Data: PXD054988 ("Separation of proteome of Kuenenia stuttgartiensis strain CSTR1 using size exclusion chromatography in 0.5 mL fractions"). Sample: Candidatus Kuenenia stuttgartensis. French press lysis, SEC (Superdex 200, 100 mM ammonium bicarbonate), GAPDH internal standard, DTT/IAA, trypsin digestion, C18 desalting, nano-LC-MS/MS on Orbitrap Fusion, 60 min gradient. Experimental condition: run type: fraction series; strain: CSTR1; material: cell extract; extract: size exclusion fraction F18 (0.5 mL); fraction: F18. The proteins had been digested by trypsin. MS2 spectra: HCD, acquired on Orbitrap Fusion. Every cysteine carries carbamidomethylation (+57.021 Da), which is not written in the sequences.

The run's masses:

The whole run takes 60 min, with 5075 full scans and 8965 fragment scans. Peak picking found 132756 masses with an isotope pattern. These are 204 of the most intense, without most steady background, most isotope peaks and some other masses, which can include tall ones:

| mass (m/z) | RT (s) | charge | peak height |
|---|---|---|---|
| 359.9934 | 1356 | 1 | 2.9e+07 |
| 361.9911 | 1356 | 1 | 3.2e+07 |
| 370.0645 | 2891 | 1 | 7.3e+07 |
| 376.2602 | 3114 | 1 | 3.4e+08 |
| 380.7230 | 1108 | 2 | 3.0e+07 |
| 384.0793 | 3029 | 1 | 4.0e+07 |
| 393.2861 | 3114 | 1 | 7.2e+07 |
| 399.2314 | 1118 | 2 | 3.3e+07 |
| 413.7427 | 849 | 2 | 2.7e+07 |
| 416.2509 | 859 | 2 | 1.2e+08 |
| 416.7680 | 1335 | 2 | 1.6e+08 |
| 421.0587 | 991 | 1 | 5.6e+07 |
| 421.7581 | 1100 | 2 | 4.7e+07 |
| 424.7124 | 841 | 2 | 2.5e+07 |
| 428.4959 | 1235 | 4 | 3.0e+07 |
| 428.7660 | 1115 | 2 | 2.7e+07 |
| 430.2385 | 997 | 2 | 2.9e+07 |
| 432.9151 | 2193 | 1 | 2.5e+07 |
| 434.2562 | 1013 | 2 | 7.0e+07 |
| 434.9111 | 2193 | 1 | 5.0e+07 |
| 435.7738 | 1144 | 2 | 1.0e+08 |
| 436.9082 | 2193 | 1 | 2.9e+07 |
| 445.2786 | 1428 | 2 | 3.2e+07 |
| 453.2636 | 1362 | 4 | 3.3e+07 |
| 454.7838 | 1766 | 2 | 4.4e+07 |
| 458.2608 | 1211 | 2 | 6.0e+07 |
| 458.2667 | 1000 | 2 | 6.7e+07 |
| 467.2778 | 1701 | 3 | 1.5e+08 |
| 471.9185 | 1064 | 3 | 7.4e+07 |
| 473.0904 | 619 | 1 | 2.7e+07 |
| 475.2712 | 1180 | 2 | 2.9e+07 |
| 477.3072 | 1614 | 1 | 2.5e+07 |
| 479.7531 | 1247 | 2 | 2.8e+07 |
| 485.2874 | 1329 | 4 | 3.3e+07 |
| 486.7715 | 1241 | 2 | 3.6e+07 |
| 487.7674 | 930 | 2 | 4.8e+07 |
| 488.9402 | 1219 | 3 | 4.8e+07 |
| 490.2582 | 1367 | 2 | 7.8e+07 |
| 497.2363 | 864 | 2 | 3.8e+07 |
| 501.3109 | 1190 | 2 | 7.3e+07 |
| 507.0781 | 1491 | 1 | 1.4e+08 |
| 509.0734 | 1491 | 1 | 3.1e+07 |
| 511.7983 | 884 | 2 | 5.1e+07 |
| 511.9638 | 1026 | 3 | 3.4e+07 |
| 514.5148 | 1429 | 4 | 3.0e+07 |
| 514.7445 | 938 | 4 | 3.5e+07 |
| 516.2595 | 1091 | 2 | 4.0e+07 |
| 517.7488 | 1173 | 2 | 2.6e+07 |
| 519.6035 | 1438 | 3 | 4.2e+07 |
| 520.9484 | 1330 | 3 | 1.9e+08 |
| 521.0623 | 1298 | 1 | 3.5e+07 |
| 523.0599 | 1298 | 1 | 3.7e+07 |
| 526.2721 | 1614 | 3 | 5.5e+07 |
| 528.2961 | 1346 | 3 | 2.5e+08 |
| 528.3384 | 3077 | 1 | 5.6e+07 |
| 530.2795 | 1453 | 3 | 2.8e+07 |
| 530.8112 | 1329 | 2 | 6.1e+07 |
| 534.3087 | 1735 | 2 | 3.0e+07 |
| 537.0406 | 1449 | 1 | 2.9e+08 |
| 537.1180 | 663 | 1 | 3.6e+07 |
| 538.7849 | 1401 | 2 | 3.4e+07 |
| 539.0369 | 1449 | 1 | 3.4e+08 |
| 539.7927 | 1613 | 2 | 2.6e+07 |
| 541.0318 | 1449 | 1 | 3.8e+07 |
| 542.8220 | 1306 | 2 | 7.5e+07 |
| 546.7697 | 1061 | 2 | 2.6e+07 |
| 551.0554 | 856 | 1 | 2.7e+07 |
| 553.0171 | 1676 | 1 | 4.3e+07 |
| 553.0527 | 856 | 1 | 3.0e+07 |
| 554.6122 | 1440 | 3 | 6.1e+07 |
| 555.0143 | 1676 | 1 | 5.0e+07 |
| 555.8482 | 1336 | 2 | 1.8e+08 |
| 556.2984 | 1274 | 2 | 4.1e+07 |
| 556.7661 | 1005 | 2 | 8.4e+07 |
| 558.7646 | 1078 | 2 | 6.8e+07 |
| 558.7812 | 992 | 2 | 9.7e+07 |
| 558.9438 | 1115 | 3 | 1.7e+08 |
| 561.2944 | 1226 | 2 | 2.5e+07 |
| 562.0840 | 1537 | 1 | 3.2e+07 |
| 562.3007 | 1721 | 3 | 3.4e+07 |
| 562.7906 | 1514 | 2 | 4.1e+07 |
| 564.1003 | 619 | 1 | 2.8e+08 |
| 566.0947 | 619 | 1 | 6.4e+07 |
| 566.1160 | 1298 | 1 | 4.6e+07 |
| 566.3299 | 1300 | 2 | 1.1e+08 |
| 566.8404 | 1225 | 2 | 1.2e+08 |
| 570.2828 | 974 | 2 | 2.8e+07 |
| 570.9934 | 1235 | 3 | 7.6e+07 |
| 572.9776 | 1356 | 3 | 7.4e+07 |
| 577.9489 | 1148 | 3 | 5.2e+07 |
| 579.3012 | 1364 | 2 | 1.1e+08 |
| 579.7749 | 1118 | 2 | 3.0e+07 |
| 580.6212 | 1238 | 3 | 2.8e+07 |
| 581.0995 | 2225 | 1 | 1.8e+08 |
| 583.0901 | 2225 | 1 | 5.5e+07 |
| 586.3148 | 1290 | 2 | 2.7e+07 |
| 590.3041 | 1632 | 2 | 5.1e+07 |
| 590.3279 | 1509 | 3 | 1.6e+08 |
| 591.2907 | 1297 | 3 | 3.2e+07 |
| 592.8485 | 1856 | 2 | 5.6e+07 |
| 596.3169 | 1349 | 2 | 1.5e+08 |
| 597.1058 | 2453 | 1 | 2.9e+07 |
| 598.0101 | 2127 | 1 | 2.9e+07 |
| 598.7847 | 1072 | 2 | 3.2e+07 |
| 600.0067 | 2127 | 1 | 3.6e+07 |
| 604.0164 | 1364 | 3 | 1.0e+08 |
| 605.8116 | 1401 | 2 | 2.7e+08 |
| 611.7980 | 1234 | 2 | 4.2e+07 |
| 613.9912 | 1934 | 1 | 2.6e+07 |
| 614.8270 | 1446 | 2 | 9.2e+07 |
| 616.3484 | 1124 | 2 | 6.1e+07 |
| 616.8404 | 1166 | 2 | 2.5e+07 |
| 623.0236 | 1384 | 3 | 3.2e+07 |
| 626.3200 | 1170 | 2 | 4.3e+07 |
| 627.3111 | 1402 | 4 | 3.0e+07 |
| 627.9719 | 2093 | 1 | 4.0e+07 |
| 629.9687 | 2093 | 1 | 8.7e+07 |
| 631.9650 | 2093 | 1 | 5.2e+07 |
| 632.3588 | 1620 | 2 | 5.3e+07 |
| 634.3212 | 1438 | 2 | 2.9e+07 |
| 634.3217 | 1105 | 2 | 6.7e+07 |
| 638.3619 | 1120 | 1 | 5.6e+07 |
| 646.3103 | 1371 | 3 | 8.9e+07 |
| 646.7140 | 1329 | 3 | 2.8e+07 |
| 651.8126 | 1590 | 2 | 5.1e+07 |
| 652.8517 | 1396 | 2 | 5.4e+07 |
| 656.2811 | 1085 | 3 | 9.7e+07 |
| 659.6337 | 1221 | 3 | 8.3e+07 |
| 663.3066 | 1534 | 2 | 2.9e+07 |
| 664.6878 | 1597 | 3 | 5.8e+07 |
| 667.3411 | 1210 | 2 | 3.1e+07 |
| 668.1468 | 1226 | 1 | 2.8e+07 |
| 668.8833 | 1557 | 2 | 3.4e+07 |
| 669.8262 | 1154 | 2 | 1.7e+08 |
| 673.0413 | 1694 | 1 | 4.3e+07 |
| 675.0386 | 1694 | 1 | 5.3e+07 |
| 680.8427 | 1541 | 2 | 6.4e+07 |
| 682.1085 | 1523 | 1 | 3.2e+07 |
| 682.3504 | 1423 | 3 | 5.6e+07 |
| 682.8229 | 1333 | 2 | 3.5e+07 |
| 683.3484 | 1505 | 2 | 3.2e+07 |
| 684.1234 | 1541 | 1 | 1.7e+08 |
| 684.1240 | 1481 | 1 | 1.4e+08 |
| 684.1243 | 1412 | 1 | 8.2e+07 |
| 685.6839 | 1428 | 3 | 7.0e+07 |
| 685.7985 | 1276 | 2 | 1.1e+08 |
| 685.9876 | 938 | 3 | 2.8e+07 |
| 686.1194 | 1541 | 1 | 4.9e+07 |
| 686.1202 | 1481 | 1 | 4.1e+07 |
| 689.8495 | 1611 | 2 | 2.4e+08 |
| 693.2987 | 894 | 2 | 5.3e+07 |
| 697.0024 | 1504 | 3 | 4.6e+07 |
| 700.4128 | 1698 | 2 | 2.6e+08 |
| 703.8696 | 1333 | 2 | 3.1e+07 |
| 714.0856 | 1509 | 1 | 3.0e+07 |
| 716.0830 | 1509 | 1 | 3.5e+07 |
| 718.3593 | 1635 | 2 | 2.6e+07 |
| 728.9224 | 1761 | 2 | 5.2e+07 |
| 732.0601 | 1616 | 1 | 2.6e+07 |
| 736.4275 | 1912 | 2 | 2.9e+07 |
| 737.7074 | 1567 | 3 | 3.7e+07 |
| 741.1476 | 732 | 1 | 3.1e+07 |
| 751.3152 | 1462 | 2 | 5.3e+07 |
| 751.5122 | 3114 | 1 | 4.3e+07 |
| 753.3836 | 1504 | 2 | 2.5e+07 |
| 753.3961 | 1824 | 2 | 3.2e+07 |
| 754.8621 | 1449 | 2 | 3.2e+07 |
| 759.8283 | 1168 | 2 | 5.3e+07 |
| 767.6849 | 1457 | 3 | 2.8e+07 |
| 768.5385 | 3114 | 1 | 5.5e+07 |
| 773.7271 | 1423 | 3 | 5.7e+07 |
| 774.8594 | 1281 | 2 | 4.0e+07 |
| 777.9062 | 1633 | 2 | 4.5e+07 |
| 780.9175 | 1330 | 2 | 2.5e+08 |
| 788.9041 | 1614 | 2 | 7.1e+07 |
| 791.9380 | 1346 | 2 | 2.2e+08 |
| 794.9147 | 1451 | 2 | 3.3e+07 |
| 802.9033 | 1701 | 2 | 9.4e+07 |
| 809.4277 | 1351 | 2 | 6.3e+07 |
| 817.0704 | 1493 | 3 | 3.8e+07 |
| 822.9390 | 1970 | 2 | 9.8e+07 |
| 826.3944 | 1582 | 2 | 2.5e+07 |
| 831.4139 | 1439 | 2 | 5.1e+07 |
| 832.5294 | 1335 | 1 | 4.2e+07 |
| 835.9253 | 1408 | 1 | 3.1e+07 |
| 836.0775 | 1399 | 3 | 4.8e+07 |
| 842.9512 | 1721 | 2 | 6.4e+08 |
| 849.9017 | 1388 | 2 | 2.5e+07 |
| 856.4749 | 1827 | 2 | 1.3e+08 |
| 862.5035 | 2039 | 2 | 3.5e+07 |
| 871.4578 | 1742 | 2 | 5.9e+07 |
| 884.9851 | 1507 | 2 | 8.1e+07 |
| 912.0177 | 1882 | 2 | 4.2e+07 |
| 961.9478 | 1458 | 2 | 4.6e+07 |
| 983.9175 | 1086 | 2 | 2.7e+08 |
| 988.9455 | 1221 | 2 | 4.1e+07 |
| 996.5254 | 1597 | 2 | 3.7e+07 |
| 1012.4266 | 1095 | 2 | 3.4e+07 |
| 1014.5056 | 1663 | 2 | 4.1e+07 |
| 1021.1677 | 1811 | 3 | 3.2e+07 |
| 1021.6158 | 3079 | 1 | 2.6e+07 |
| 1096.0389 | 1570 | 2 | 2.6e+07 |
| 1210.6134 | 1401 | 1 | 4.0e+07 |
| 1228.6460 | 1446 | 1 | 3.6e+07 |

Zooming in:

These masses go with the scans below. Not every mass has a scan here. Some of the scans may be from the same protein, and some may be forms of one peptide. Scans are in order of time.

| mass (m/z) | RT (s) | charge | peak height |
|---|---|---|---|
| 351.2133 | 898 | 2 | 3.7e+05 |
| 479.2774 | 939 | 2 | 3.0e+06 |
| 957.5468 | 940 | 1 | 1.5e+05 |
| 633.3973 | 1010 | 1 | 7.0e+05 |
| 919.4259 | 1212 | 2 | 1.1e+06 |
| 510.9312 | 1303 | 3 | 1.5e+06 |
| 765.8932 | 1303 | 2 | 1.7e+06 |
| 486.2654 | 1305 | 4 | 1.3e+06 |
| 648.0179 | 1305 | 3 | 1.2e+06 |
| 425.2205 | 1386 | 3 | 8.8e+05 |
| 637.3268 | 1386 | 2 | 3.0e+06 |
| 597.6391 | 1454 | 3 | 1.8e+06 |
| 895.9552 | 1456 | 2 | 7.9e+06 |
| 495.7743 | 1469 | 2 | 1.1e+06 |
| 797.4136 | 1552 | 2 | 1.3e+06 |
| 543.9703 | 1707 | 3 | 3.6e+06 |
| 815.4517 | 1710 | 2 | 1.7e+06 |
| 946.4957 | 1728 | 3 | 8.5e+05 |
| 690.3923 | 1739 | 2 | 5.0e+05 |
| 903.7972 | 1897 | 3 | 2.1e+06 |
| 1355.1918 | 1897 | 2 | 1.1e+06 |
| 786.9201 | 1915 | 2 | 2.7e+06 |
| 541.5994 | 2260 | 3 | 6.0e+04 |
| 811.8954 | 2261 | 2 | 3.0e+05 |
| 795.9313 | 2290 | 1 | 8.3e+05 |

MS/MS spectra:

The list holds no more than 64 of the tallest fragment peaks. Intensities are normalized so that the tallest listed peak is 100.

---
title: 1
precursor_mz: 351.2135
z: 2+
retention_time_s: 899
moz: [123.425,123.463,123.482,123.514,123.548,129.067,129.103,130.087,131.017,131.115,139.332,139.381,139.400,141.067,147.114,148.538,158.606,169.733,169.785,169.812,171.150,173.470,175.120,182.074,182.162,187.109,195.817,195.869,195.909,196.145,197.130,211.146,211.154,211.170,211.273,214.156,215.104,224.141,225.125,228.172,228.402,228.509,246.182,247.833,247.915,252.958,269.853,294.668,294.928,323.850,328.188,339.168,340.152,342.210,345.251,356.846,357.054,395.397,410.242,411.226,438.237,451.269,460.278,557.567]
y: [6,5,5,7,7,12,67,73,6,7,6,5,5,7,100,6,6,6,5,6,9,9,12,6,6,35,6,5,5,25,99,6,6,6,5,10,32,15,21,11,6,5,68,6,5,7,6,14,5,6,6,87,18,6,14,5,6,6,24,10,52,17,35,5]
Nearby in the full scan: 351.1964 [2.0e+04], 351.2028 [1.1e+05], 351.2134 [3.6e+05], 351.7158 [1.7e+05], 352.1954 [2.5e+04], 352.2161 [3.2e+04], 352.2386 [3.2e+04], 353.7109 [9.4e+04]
Fragment ions: no ion series assigned
First choice: unassigned

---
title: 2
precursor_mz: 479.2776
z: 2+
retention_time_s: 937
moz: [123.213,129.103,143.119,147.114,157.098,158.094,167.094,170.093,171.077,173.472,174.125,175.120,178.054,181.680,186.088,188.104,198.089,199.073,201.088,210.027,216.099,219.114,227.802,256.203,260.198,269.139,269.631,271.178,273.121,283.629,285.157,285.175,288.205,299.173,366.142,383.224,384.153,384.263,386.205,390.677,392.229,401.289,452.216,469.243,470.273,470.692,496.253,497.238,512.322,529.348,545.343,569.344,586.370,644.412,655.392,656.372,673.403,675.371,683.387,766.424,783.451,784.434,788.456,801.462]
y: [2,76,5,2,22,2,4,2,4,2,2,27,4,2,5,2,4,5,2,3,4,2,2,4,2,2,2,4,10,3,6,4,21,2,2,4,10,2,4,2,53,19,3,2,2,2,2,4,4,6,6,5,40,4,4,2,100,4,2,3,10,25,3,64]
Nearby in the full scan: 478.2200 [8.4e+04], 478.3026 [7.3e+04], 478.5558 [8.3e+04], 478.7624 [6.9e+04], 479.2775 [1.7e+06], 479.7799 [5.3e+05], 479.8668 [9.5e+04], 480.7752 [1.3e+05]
Fragment ions:
- 175.120: y1 +R
- 288.205: y2 +I
- 401.289: y3 +I
- 529.348: y4 +Q
- 586.370: y5 +G
- 673.403: y6 +S
- 801.462: y7 +Q
- 157.098: b2 +GV
- 285.157: b3 +Q
- 158.094: y1-NH3
- 271.178: y2-NH3
- 384.263: y3-NH3
- 512.322: y4-NH3
- 569.344: y5-NH3
- 285.175: y5-NH3 2+
- 655.392: y6-H2O
- 656.372: y6-NH3
- 784.434: y7-NH3
- 392.229: y7-H2O 2+
- 129.103: a2
- 470.273: precursor-H2O 2+
- 186.088: internal GQ
- 188.104: internal QS-CO
- 198.089: internal QS-H2O
- 216.099: internal QS
- 273.121: internal QSG
- 299.173: internal GQI
- 386.205: internal SGQI
First choice: GVQSGQIIR
Estimated confidence: firm, 99%

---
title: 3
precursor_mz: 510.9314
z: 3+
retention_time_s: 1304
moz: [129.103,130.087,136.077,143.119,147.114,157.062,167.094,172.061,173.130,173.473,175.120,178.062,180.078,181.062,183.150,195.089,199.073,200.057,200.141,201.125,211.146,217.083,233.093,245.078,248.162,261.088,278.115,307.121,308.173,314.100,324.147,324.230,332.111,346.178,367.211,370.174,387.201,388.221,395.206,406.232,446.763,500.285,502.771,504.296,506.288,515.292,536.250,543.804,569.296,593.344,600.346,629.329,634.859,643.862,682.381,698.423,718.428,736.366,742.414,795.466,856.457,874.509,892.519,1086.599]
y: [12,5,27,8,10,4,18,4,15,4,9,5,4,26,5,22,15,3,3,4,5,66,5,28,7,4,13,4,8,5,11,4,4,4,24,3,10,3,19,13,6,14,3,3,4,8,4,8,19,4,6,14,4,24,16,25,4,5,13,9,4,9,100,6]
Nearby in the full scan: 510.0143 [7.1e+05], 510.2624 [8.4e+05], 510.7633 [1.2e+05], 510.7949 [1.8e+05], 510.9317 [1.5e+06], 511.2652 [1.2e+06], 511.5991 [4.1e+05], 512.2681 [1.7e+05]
Fragment ions:
- 147.114: y1 +K
- 248.162: y2 +T
- 406.232: y4 +GT
- 569.296: y5 +Y
- 682.381: y6 +L
- 795.466: y7 +L
- 892.519: y8 +P
- 446.763: y8 2+
- 515.292: y9 2+ +H
- 1086.599: y10 +G
- 543.804: y10 2+
- 600.346: y11 2+ +L
- 643.862: y12 2+ +S
- 245.078: b2 +DE
- 332.111: b3 +S
- 129.103: y1-H2O
- 130.087: y1-NH3
- 388.221: y4-H2O
- 874.509: y8-H2O
- 506.288: y9-H2O 2+
- 634.859: y12-H2O 2+
- 314.100: b3-H2O
- 217.083: a2
- 167.094: internal GH-CO
- 173.130: internal SL-CO
- 183.150: internal PL-CO
- 195.089: internal GH
- 201.125: internal SL
- 211.146: internal PL
- 308.173: internal LGH
- 324.230: internal PLL
- 395.206: internal SLGH
- 136.077: imm. Y
First choice: DESLGHPLLYGTTK
Estimated confidence: firm, 99%

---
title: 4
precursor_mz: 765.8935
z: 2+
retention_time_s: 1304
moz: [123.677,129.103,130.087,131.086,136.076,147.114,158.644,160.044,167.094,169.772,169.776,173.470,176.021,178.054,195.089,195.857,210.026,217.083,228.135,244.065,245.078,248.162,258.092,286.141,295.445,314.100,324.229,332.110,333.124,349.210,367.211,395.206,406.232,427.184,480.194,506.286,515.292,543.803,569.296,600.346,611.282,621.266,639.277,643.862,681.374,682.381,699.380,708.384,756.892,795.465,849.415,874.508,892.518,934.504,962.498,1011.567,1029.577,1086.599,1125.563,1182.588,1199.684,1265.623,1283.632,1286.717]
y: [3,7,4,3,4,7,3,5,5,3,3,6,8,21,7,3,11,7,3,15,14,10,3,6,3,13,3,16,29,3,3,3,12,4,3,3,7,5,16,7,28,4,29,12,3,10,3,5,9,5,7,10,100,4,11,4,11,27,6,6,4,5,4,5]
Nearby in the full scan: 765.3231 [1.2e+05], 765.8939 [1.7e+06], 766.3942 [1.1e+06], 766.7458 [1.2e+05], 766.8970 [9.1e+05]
The same neutral mass as scan 3, in a different charge state and at about the same time. Shared peaks include scan 3's y6, y7, y8, y9 2+, y10, y10 2+, y11 2+ and y12 2+.
Fragment ions:
- 147.114: y1 +K
- 248.162: y2 +T
- 349.210: y3 +T
- 406.232: y4 +G
- 569.296: y5 +Y
- 682.381: y6 +L
- 795.465: y7 +L
- 892.518: y8 +P
- 1029.577: y9 +H
- 515.292: y9 2+
- 1086.599: y10 +G
- 543.803: y10 2+
- 1199.684: y11 +L
- 600.346: y11 2+
- 1286.717: y12 +S
- 643.862: y12 2+
- 708.384: y13 2+ +E
- 245.078: b2 +DE
- 332.110: b3 +S
- 639.277: b6 +LGH
- 849.415: b8 +PL
- 962.498: b9 +L
- 1125.563: b10 +Y
- 1182.588: b11 +G
- 1283.632: b12 +T
- 129.103: y1-H2O
- 130.087: y1-NH3
- 874.508: y8-H2O
- 1011.567: y9-H2O
- 506.286: y9-H2O 2+
- 699.380: y13-H2O 2+
- 314.100: b3-H2O
- 427.184: b4-H2O
- 621.266: b6-H2O
- 1265.623: b12-H2O
- 217.083: a2
- 611.282: a6
- 934.504: a9
- 756.892: precursor-H2O 2+
- 167.094: internal GH-CO
- 195.089: internal GH
- 324.229: internal PLL
- 395.206: internal SLGH
- 136.076: imm. Y
First choice: DESLGHPLLYGTTK
Estimated confidence: firm, 99%

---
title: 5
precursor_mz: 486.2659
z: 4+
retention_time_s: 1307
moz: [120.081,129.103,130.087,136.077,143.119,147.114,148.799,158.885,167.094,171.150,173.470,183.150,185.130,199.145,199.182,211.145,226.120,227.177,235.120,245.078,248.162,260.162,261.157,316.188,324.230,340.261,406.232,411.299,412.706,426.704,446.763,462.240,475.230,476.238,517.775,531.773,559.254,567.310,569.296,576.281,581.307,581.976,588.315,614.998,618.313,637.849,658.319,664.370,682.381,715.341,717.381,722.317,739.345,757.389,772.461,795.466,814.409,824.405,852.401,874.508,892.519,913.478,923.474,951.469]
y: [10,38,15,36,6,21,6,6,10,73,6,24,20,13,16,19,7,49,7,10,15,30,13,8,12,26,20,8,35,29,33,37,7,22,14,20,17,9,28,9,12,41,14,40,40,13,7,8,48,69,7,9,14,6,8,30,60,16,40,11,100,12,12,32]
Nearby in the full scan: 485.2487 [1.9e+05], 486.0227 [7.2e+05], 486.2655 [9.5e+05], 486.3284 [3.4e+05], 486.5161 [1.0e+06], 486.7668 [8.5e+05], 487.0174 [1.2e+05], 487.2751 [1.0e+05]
Against scan 4, the neutral mass is about 411.26 Da heavier. Recurring here: scan 4's y1, y2, y4, y5, y6, y7 and y8.
Fragment ions:
- 147.114: y1 +K
- 248.162: y2 +T
- 406.232: y4 +GT
- 569.296: y5 +Y
- 682.381: y6 +L
- 795.466: y7 +L
- 892.519: y8 +P
- 446.763: y8 2+
- 581.976: y16 3+
- 614.998: y17 3+ +V
- 199.145: b2 +VV
- 913.478: b9
- 129.103: y1-H2O
- 130.087: y1-NH3
- 664.370: y6-H2O
- 874.508: y8-H2O
- 757.389: y14-NH3 2+
- 171.150: a2
- 324.230: internal PLL
- 136.077: imm. Y
First choice: VVGRDESLGHPLLYGTTK
Estimated confidence: firm, 99%

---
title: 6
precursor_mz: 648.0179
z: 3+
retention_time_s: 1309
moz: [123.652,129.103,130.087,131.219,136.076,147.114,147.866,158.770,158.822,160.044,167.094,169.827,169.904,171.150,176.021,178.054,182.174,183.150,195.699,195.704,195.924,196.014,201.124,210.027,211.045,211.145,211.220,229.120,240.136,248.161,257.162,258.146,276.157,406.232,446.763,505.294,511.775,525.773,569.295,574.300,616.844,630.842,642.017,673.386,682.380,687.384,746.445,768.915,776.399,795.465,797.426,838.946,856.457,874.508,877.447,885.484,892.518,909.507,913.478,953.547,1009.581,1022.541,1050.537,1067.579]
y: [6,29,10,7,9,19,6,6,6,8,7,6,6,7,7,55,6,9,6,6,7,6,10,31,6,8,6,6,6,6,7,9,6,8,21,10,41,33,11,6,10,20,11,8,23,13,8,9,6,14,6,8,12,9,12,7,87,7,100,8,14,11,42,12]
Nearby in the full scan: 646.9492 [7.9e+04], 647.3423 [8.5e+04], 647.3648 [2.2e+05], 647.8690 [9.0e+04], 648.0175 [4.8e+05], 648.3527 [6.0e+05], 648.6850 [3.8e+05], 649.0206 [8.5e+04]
Same neutral mass as scan 5, in a different charge state and at about the same time. Recurring here: scan 5's y1, y2, y4, y5, y6, y7, y8 and y8 2+.
Fragment ions:
- 147.114: y1 +K
- 248.161: y2 +T
- 406.232: y4 +GT
- 569.295: y5 +Y
- 682.380: y6 +L
- 795.465: y7 +L
- 892.518: y8 +P
- 446.763: y8 2+
- 856.457: b8
- 913.478: b9 +G
- 1050.537: b10 +H
- 525.773: b10 2+
- 574.300: b11 2+ +P
- 630.842: b12 2+ +L
- 687.384: b13 2+ +L
- 768.915: b14 2+ +Y
- 797.426: b15 2+ +G
- 129.103: y1-H2O
- 130.087: y1-NH3
- 874.508: y8-H2O
- 838.946: b16-H2O 2+
- 171.150: a2
- 885.484: a9
- 1022.541: a10
- 642.017: precursor-H2O 3+
- 183.150: internal PL-CO
- 201.124: internal SL
- 211.145: internal PL
- 240.136: internal SLG-H2O
- 258.146: internal SLG
- 136.076: imm. Y
First choice: VVGRDESLGHPLLYGTTK
Estimated confidence: firm, 99%

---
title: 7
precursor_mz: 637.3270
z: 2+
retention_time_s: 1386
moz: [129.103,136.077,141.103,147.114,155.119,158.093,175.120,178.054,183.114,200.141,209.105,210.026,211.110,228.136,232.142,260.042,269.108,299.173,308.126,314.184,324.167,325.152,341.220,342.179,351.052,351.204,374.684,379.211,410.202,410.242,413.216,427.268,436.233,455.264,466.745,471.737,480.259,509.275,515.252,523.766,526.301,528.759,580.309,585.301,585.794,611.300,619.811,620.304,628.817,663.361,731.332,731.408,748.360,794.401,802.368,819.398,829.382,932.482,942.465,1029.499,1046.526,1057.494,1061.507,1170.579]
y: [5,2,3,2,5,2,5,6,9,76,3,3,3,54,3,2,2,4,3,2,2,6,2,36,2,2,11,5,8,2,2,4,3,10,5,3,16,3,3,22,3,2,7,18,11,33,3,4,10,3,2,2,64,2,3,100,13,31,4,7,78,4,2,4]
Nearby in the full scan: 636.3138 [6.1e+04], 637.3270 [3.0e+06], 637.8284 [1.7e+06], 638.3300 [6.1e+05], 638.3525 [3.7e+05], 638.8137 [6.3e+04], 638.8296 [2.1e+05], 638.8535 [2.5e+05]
Fragment ions:
- 175.120: y1 +R
- 232.142: y2 +G
- 379.211: y3 +F
- 480.259: y4 +T
- 611.300: y5 +M
- 748.360: y6 +H
- 374.684: y6 2+
- 819.398: y7 +A
- 410.202: y7 2+
- 932.482: y8 +I
- 466.745: y8 2+
- 1046.526: y9 +N
- 523.766: y9 2+
- 580.309: y10 2+ +I
- 228.136: b2 +NI
- 342.179: b3 +N
- 455.264: b4 +I
- 526.301: b5 +A
- 663.361: b6 +H
- 794.401: b7 +M
- 158.093: y1-NH3
- 731.332: y6-NH3
- 802.368: y7-NH3
- 1029.499: y9-NH3
- 515.252: y9-NH3 2+
- 211.110: b2-NH3
- 324.167: b3-H2O
- 325.152: b3-NH3
- 509.275: b5-NH3
- 200.141: a2
- 314.184: a3
- 427.268: a4
- 628.817: precursor-NH3 2+
- 209.105: internal AH
- 269.108: internal HM
- 299.173: internal NIA
- 341.220: internal INI
- 436.233: internal NIAH
First choice: NINIAHMTFGR
Estimated confidence: firm, 99%

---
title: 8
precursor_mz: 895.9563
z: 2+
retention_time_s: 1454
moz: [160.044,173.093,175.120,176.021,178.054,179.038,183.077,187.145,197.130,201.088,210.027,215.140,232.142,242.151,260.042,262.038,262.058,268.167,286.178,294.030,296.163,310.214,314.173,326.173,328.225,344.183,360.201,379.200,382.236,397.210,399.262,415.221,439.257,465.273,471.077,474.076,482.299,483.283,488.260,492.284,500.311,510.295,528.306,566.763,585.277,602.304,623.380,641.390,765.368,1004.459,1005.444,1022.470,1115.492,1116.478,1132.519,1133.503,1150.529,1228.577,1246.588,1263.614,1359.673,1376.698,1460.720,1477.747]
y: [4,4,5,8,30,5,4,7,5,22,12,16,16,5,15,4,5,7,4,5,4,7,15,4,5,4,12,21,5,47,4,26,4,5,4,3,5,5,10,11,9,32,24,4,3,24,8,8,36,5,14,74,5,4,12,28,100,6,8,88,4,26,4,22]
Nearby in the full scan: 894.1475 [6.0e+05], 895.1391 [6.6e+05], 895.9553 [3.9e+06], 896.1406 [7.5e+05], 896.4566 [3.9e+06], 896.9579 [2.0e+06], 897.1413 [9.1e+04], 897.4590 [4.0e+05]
Fragment ions:
- 175.120: y1 +R
- 232.142: y2 +G
- 360.201: y3 +Q
- 488.260: y4 +Q
- 602.304: y5 +N
- 765.368: y6 +Y
- 1022.470: y8 +QE
- 1150.529: y9 +Q
- 1263.614: y10 +L
- 1376.698: y11 +L
- 1477.747: y12 +T
- 201.088: b2 +EA
- 314.173: b3 +I
- 415.221: b4 +T
- 528.306: b5 +L
- 641.390: b6 +L
- 585.277: y5-NH3
- 1004.459: y8-H2O
- 1005.444: y8-NH3
- 1132.519: y9-H2O
- 1133.503: y9-NH3
- 566.763: y9-H2O 2+
- 1246.588: y10-NH3
- 1359.673: y11-NH3
- 1460.720: y12-NH3
- 183.077: b2-H2O
- 296.163: b3-H2O
- 397.210: b4-H2O
- 510.295: b5-H2O
- 623.380: b6-H2O
- 173.093: a2
- 286.178: a3
- 500.311: a5
- 187.145: internal IT-CO
- 197.130: internal IT-H2O
- 215.140: internal IT
- 242.151: internal LQ
- 310.214: internal ITL-H2O
- 328.225: internal ITL
- 399.262: internal AITL
First choice: EAITLLQQEYNQQGR
Estimated confidence: firm, 99%

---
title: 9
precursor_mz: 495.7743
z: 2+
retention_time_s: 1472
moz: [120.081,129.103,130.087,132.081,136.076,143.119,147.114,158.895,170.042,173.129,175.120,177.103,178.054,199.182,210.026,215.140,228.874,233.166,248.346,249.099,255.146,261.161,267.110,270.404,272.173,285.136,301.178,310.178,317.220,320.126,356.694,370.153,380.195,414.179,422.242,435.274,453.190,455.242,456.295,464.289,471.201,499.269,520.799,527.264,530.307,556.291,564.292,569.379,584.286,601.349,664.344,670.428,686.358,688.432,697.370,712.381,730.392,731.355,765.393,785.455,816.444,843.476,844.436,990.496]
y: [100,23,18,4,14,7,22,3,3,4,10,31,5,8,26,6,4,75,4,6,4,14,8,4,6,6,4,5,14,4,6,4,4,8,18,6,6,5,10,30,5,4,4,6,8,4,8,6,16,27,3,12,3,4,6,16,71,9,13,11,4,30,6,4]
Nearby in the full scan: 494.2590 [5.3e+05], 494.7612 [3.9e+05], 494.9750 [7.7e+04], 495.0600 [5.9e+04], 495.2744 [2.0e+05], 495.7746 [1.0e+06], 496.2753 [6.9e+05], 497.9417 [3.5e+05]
Fragment ions:
- 147.114: y1 +K
- 317.220: y3 +GL
- 464.289: y4 +F
- 601.349: y5 +H
- 301.178: y5 2+
- 730.392: y6 +E
- 843.476: y7 +L
- 422.242: y7 2+
- 261.161: b2 +FL
- 527.264: b4 +EH
- 731.355: b6 +FG
- 844.436: b7 +L
- 129.103: y1-H2O
- 130.087: y1-NH3
- 712.381: y6-H2O
- 356.694: y6-H2O 2+
- 233.166: a2
- 499.269: a4
- 816.444: a7
- 249.099: internal EH-H2O
- 267.110: internal EH
- 285.136: internal HF
- 380.195: internal LEH
- 414.179: internal EHF
- 455.242: internal HFGL
- 471.201: internal EHFG
- 120.081: imm. F
First choice: FLEHFGLK
Estimated confidence: firm, 99%

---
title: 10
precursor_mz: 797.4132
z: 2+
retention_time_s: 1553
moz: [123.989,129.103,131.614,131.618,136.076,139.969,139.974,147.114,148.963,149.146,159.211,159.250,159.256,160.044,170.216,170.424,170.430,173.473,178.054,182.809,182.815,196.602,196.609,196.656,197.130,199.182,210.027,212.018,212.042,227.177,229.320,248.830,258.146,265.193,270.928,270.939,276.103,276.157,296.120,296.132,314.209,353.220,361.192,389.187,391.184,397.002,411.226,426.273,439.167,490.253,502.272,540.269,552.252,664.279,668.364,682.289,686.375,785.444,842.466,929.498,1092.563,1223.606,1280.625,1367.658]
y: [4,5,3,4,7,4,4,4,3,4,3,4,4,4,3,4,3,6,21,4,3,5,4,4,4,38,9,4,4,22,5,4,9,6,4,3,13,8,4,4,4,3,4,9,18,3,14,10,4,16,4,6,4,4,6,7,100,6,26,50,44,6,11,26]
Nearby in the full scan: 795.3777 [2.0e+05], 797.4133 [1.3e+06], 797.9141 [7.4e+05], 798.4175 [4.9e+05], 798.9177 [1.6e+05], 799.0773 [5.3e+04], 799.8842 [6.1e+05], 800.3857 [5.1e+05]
Fragment ions:
- 147.114: y1 +K
- 276.157: y2 +E
- 391.184: y3 +D
- 490.253: y4 +V
- 686.375: y6 +PV
- 785.444: y7 +V
- 842.466: y8 +G
- 929.498: y9 +S
- 1092.563: y10 +Y
- 1223.606: y11 +M
- 1280.625: y12 +G
- 1367.658: y13 +S
- 227.177: b2 +LL
- 314.209: b3 +S
- 502.272: b5 +GM
- 129.103: y1-H2O
- 258.146: y2-H2O
- 668.364: y6-H2O
- 353.220: b4-H2O
- 199.182: a2
- 197.130: internal VP
- 276.103: internal SGM
- 389.187: internal LSGM
- 411.226: internal PVVD
- 439.167: internal SGMY
- 540.269: internal PVVDE
- 136.076: imm. Y
First choice: LLSGMYSGVPVVDEK
Estimated confidence: firm, 99%

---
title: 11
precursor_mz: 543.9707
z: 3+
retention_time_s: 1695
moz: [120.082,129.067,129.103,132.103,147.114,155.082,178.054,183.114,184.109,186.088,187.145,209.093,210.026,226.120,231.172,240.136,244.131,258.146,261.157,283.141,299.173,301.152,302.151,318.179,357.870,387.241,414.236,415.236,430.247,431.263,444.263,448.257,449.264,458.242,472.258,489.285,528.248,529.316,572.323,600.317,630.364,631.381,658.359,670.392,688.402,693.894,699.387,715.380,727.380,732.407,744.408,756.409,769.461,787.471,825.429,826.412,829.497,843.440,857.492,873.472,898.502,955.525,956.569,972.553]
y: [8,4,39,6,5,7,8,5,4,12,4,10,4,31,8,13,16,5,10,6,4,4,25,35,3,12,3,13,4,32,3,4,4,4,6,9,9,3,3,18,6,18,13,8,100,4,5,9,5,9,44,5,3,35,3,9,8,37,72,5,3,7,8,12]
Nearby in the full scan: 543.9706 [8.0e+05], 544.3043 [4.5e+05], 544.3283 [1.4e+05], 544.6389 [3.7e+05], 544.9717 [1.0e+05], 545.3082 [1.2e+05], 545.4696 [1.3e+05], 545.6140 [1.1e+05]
Fragment ions:
- 147.114: y1 +K
- 261.157: y2 +N
- 318.179: y3 +G
- 431.263: y4 +L
- 631.381: y6 +SL
- 688.402: y7 +G
- 787.471: y8 +V
- 972.553: y10 +GQ
- 693.894: y14 2+
- 244.131: b2 +DK
- 658.359: b6
- 715.380: b7 +G
- 843.440: b8 +Q
- 129.103: y1-H2O
- 301.152: y3-NH3
- 414.236: y4-NH3
- 670.392: y7-H2O
- 769.461: y8-H2O
- 898.502: y9-NH3
- 449.264: y9-H2O 2+
- 955.525: y10-NH3
- 226.120: b2-H2O
- 528.248: b5-NH3
- 825.429: b8-H2O
- 826.412: b8-NH3
- 630.364: a6
- 155.082: internal PG
- 186.088: internal GQ
- 240.136: internal GSL-H2O
- 258.146: internal GSL
- 299.173: internal IGQ
- 302.151: internal PGF
- 415.236: internal PGFI
- 430.247: internal KPGF
- 472.258: internal PGFIG
- 600.317: internal PGFIGQ
- 120.082: imm. F
First choice: DKPGFIGQVGSLLGNK
Estimated confidence: firm, 99%

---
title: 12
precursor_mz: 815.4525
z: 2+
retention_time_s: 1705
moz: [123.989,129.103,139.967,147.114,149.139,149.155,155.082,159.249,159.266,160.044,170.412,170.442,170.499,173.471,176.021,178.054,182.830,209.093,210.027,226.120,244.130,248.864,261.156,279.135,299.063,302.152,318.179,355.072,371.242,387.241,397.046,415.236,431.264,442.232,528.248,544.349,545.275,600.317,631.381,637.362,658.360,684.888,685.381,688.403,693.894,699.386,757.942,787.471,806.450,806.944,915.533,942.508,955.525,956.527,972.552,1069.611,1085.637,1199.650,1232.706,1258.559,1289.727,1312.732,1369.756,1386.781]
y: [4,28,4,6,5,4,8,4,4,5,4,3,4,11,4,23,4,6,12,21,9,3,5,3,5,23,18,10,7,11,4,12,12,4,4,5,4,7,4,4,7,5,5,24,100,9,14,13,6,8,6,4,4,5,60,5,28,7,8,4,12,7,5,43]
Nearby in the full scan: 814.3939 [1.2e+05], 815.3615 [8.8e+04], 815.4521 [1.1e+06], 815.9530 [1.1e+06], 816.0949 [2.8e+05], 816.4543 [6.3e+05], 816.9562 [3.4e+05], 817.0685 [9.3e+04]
The same neutral mass as scan 11, in a different charge state and at about the same time. The peaks in common include scan 11's y2, y3, y4, y6, y7, y8, y10 and y14 2+.
Fragment ions:
- 147.114: y1 +K
- 261.156: y2 +N
- 318.179: y3 +G
- 431.264: y4 +L
- 544.349: y5 +L
- 631.381: y6 +S
- 688.403: y7 +G
- 787.471: y8 +V
- 915.533: y9 +Q
- 972.552: y10 +G
- 1085.637: y11 +I
- 1232.706: y12 +F
- 1289.727: y13 +G
- 1386.781: y14 +P
- 693.894: y14 2+
- 757.942: y15 2+ +K
- 244.130: b2 +DK
- 545.275: b5 +PGF
- 658.360: b6 +I
- 942.508: b9 +GQV
- 1199.650: b12 +GSL
- 1312.732: b13 +L
- 1369.756: b14 +G
- 685.381: b14 2+
- 129.103: y1-H2O
- 955.525: y10-NH3
- 684.888: y14-H2O 2+
- 226.120: b2-H2O
- 528.248: b5-NH3
- 806.450: precursor-H2O 2+
- 806.944: precursor-NH3 2+
- 155.082: internal PG
- 302.152: internal PGF
- 415.236: internal PGFI
- 600.317: internal PGFIGQ
- 956.527: y10-NH3 iso1
First choice: DKPGFIGQVGSLLGNK
Estimated confidence: firm, 99%

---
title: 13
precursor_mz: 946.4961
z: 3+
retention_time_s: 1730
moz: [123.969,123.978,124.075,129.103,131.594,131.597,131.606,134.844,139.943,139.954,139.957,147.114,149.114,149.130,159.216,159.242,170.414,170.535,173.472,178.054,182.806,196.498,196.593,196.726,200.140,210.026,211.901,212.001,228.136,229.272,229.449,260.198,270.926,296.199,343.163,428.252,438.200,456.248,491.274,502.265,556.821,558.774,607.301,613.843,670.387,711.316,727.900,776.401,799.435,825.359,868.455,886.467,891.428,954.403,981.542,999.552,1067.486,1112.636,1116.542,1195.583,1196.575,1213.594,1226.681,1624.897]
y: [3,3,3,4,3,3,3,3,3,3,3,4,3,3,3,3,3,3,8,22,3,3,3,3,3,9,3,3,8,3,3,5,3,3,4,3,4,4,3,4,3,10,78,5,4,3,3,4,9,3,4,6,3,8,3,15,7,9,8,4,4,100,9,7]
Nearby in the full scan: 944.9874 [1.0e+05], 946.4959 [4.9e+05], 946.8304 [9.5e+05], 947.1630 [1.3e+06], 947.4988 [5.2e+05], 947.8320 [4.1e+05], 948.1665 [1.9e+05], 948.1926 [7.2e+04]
Fragment ions:
- 147.114: y1 +K
- 260.198: y2 +I
- 776.401: y6
- 891.428: y7 +D
- 1116.542: y9 +PQ
- 558.774: y9 2+
- 1213.594: y10 +P
- 607.301: y10 2+
- 799.435: b8
- 886.467: b9 +S
- 999.552: b10 +I
- 1112.636: b11 +L
- 556.821: b11 2+
- 1226.681: b12 +N
- 613.843: b12 2+
- 670.387: b13 2+ +I
- 727.900: b14 2+ +D
- 1624.897: b16 +AV
- 129.103: y1-H2O
- 1195.583: y10-H2O
- 1196.575: y10-NH3
- 868.455: b9-H2O
- 981.542: b10-H2O
- 491.274: b10-H2O 2+
- 200.140: internal LN-CO
- 228.136: internal LN
- 343.163: internal NID
- 428.252: internal SILN
- 438.200: internal PPQD
- 456.248: internal LNID
- 711.316: internal PPQDCL
First choice: KEVGGNTISILNIDAVPPQDCLNEIK
Estimated confidence: firm, 99%

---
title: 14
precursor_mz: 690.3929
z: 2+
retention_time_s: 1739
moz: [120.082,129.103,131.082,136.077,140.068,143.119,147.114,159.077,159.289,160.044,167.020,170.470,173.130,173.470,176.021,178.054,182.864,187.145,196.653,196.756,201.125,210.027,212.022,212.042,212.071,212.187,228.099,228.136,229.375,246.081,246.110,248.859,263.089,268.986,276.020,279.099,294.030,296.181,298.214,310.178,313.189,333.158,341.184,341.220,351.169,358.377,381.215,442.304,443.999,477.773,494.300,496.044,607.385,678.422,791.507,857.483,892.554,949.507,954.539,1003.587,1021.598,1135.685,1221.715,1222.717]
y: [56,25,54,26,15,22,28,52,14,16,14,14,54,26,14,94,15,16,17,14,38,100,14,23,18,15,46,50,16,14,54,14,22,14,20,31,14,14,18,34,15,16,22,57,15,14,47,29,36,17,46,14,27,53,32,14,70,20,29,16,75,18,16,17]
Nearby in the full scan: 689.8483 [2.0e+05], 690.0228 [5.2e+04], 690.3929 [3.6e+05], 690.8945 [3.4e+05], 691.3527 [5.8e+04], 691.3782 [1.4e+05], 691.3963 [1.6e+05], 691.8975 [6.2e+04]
Fragment ions:
- 147.114: y1 +K
- 310.178: y2 +Y
- 381.215: y3 +A
- 494.300: y4 +I
- 607.385: y5 +I
- 678.422: y6 +A
- 791.507: y7 +L
- 892.554: y8 +T
- 1021.598: y9 +E
- 1221.715: y11 +SL
- 159.077: b2 +SA
- 246.110: b3 +S
- 129.103: y1-H2O
- 1003.587: y9-H2O
- 228.099: b3-H2O
- 341.184: b4-H2O
- 131.082: a2
- 298.214: internal LAI
- 136.077: imm. Y
- 1222.717: y11 iso1
First choice: SASLETLAIIAYK
Estimated confidence: firm, 99%

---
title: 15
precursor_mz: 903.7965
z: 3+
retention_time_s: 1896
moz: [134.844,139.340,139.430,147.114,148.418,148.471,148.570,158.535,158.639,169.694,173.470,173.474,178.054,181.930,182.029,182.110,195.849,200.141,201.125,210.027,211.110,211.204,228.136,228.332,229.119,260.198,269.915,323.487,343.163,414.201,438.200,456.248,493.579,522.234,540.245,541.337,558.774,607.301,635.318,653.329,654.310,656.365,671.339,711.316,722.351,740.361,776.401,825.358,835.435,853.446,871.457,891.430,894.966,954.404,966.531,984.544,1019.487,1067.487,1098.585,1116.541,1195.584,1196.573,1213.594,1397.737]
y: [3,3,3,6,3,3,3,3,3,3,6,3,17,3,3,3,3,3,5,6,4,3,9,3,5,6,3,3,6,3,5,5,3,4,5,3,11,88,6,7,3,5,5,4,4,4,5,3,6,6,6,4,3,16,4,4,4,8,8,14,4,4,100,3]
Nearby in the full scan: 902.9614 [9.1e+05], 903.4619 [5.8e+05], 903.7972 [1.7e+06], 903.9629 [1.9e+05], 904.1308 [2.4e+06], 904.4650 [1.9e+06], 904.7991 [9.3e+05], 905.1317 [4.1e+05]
Compared with scan 13, this peptide measures about 128.10 Da lighter. The peaks in common include that scan's y1, y2, y6, y7, y9, y9 2+, y10 and y10 2+. Moved by the same mass: that scan's b8 to 671.339 (b7 here), b10 to 871.457 (b9 here), b11 to 984.544 (b10 here), b12 to 1098.585 (b11 here).
Fragment ions:
- 147.114: y1 +K
- 260.198: y2 +I
- 776.401: y6
- 891.430: y7 +D
- 1019.487: y8 +Q
- 1116.541: y9 +P
- 558.774: y9 2+
- 1213.594: y10 +P
- 607.301: y10 2+
- 229.119: b2 +EV
- 343.163: b4 +GG
- 671.339: b7 +NTI
- 871.457: b9 +SI
- 984.544: b10 +L
- 1098.585: b11 +N
- 1397.737: b14 +IDA
- 1195.584: y10-H2O
- 1196.573: y10-NH3
- 211.110: b2-H2O
- 540.245: b6-H2O
- 653.329: b7-H2O
- 654.310: b7-NH3
- 740.361: b8-H2O
- 853.446: b9-H2O
- 966.531: b10-H2O
- 201.125: a2
- 200.141: internal LN-CO
- 228.136: internal LN
- 414.201: internal NIDA
- 438.200: internal PPQD
- 456.248: internal LNID
- 711.316: internal PPQDCL
First choice: EVGGNTISILNIDAVPPQDCLNEIK
Estimated confidence: firm, 99%

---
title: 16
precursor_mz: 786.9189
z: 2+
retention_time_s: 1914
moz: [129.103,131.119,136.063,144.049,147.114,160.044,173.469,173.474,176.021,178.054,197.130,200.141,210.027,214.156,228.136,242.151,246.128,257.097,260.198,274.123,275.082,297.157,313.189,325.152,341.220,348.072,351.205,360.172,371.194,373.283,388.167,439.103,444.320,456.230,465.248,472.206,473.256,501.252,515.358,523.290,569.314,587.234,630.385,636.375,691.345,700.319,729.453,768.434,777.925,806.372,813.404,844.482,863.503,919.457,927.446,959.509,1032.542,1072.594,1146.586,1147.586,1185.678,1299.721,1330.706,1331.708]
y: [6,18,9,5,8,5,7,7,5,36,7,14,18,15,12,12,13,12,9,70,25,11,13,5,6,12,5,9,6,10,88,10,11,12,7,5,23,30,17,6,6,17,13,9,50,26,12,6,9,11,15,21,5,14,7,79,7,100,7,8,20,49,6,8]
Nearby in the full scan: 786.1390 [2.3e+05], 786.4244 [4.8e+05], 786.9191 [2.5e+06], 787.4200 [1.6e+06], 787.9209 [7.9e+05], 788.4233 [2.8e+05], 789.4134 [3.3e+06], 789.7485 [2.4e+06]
Fragment ions:
- 147.114: y1 +K
- 260.198: y2 +I
- 373.283: y3 +L
- 444.320: y4 +A
- 515.358: y5 +A
- 630.385: y6 +D
- 729.453: y7 +V
- 844.482: y8 +D
- 959.509: y9 +D
- 1072.594: y10 +I
- 1185.678: y11 +I
- 1299.721: y12 +N
- 274.123: b2 +IC
- 388.167: b3 +N
- 501.252: b4 +I
- 129.103: y1-H2O
- 246.128: a2
- 360.172: a3
- 473.256: a4
- 777.925: precursor-H2O 2+
- 200.141: internal NI-CO
- 228.136: internal NI
- 275.082: internal CN
- 341.220: internal NII
- 371.194: internal DAAL
First choice: ICNIIDDVDAALIK
Estimated confidence: firm, 99%

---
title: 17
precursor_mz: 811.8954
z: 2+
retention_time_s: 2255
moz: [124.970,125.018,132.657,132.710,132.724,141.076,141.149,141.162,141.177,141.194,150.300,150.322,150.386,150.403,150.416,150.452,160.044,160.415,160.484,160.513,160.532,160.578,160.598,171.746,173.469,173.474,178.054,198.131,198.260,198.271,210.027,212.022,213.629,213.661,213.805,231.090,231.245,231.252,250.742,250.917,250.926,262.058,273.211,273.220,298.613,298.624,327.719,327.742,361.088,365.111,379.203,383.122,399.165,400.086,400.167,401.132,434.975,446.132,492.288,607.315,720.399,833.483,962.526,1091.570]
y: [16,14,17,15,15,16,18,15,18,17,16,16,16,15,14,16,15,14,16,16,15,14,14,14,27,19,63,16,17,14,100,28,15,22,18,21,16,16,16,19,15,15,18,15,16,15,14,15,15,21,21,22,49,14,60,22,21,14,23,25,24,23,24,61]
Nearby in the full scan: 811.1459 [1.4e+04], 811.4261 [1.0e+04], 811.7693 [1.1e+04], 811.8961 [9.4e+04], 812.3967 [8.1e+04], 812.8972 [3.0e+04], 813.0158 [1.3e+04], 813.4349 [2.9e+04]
Fragment ions:
- 379.203: y3 +MTK
- 492.288: y4 +L
- 607.315: y5 +D
- 720.399: y6 +I
- 833.483: y7 +I
- 962.526: y8 +E
- 1091.570: y9 +E
- 401.132: b4-H2O
First choice: EDSSIEEIIDLMTK
Estimated confidence: firm, 99%

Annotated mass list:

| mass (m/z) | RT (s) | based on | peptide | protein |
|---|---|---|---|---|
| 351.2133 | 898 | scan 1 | not assigned | - |
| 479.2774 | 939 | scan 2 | GVQSGQIIR | scpB |
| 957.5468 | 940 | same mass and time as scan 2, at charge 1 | GVQSGQIIR | scpB |
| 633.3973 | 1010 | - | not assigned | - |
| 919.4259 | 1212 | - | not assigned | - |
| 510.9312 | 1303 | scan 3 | DESLGHPLLYGTTK | scpB |
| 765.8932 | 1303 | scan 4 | DESLGHPLLYGTTK | scpB |
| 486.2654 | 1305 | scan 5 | VVGRDESLGHPLLYGTTK | scpB |
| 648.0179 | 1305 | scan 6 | VVGRDESLGHPLLYGTTK | scpB |
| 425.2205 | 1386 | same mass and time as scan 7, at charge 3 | NINIAHMTFGR | serA |
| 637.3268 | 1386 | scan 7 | NINIAHMTFGR | serA |
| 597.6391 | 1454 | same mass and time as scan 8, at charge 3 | EAITLLQQEYNQQGR | scpB |
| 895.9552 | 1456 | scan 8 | EAITLLQQEYNQQGR | scpB |
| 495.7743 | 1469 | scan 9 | FLEHFGLK | scpB |
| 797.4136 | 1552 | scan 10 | LLSGMYSGVPVVDEK | CBS domain-containing protein (Q1PX27) |
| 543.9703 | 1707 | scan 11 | DKPGFIGQVGSLLGNK | serA |
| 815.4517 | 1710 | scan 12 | DKPGFIGQVGSLLGNK | serA |
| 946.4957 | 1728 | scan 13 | KEVGGNTISILNIDAVPPQDCLNEIK | serA |
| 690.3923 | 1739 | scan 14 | SASLETLAIIAYK | scpB |
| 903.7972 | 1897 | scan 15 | EVGGNTISILNIDAVPPQDCLNEIK | serA |
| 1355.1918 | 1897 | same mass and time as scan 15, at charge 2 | EVGGNTISILNIDAVPPQDCLNEIK | serA |
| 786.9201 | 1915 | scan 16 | ICNIIDDVDAALIK | scpB |
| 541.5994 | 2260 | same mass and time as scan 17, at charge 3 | EDSSIEEIIDLMTK | CBS domain-containing protein (Q1PX27) |
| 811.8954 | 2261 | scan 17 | EDSSIEEIIDLMTK | CBS domain-containing protein (Q1PX27) |
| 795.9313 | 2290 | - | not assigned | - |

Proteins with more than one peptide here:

- Scans 2, 3, 4, 5, 6, 8, 9, 14 and 16: 7 peptides of Segregation and condensation protein B (scpB, Q1Q5Y6, Kuenenia stuttgartiensis). These scans cover residues 27-55, 92-104, 117-125, 135-152 and 154-161 of its 175 residues.
- Scans 7, 11, 12, 13 and 15: 4 peptides of D-3-phosphoglycerate dehydrogenase (serA, Q1PZY1, Kuenenia stuttgartiensis). These scans cover residues 470-522 of its 535 residues.
- Scans 10 and 17: 2 peptides of CBS domain-containing protein (kustc1028, Q1PX27, Kuenenia stuttgartiensis). These scans cover residues 67-81 and 121-134 of its 172 residues.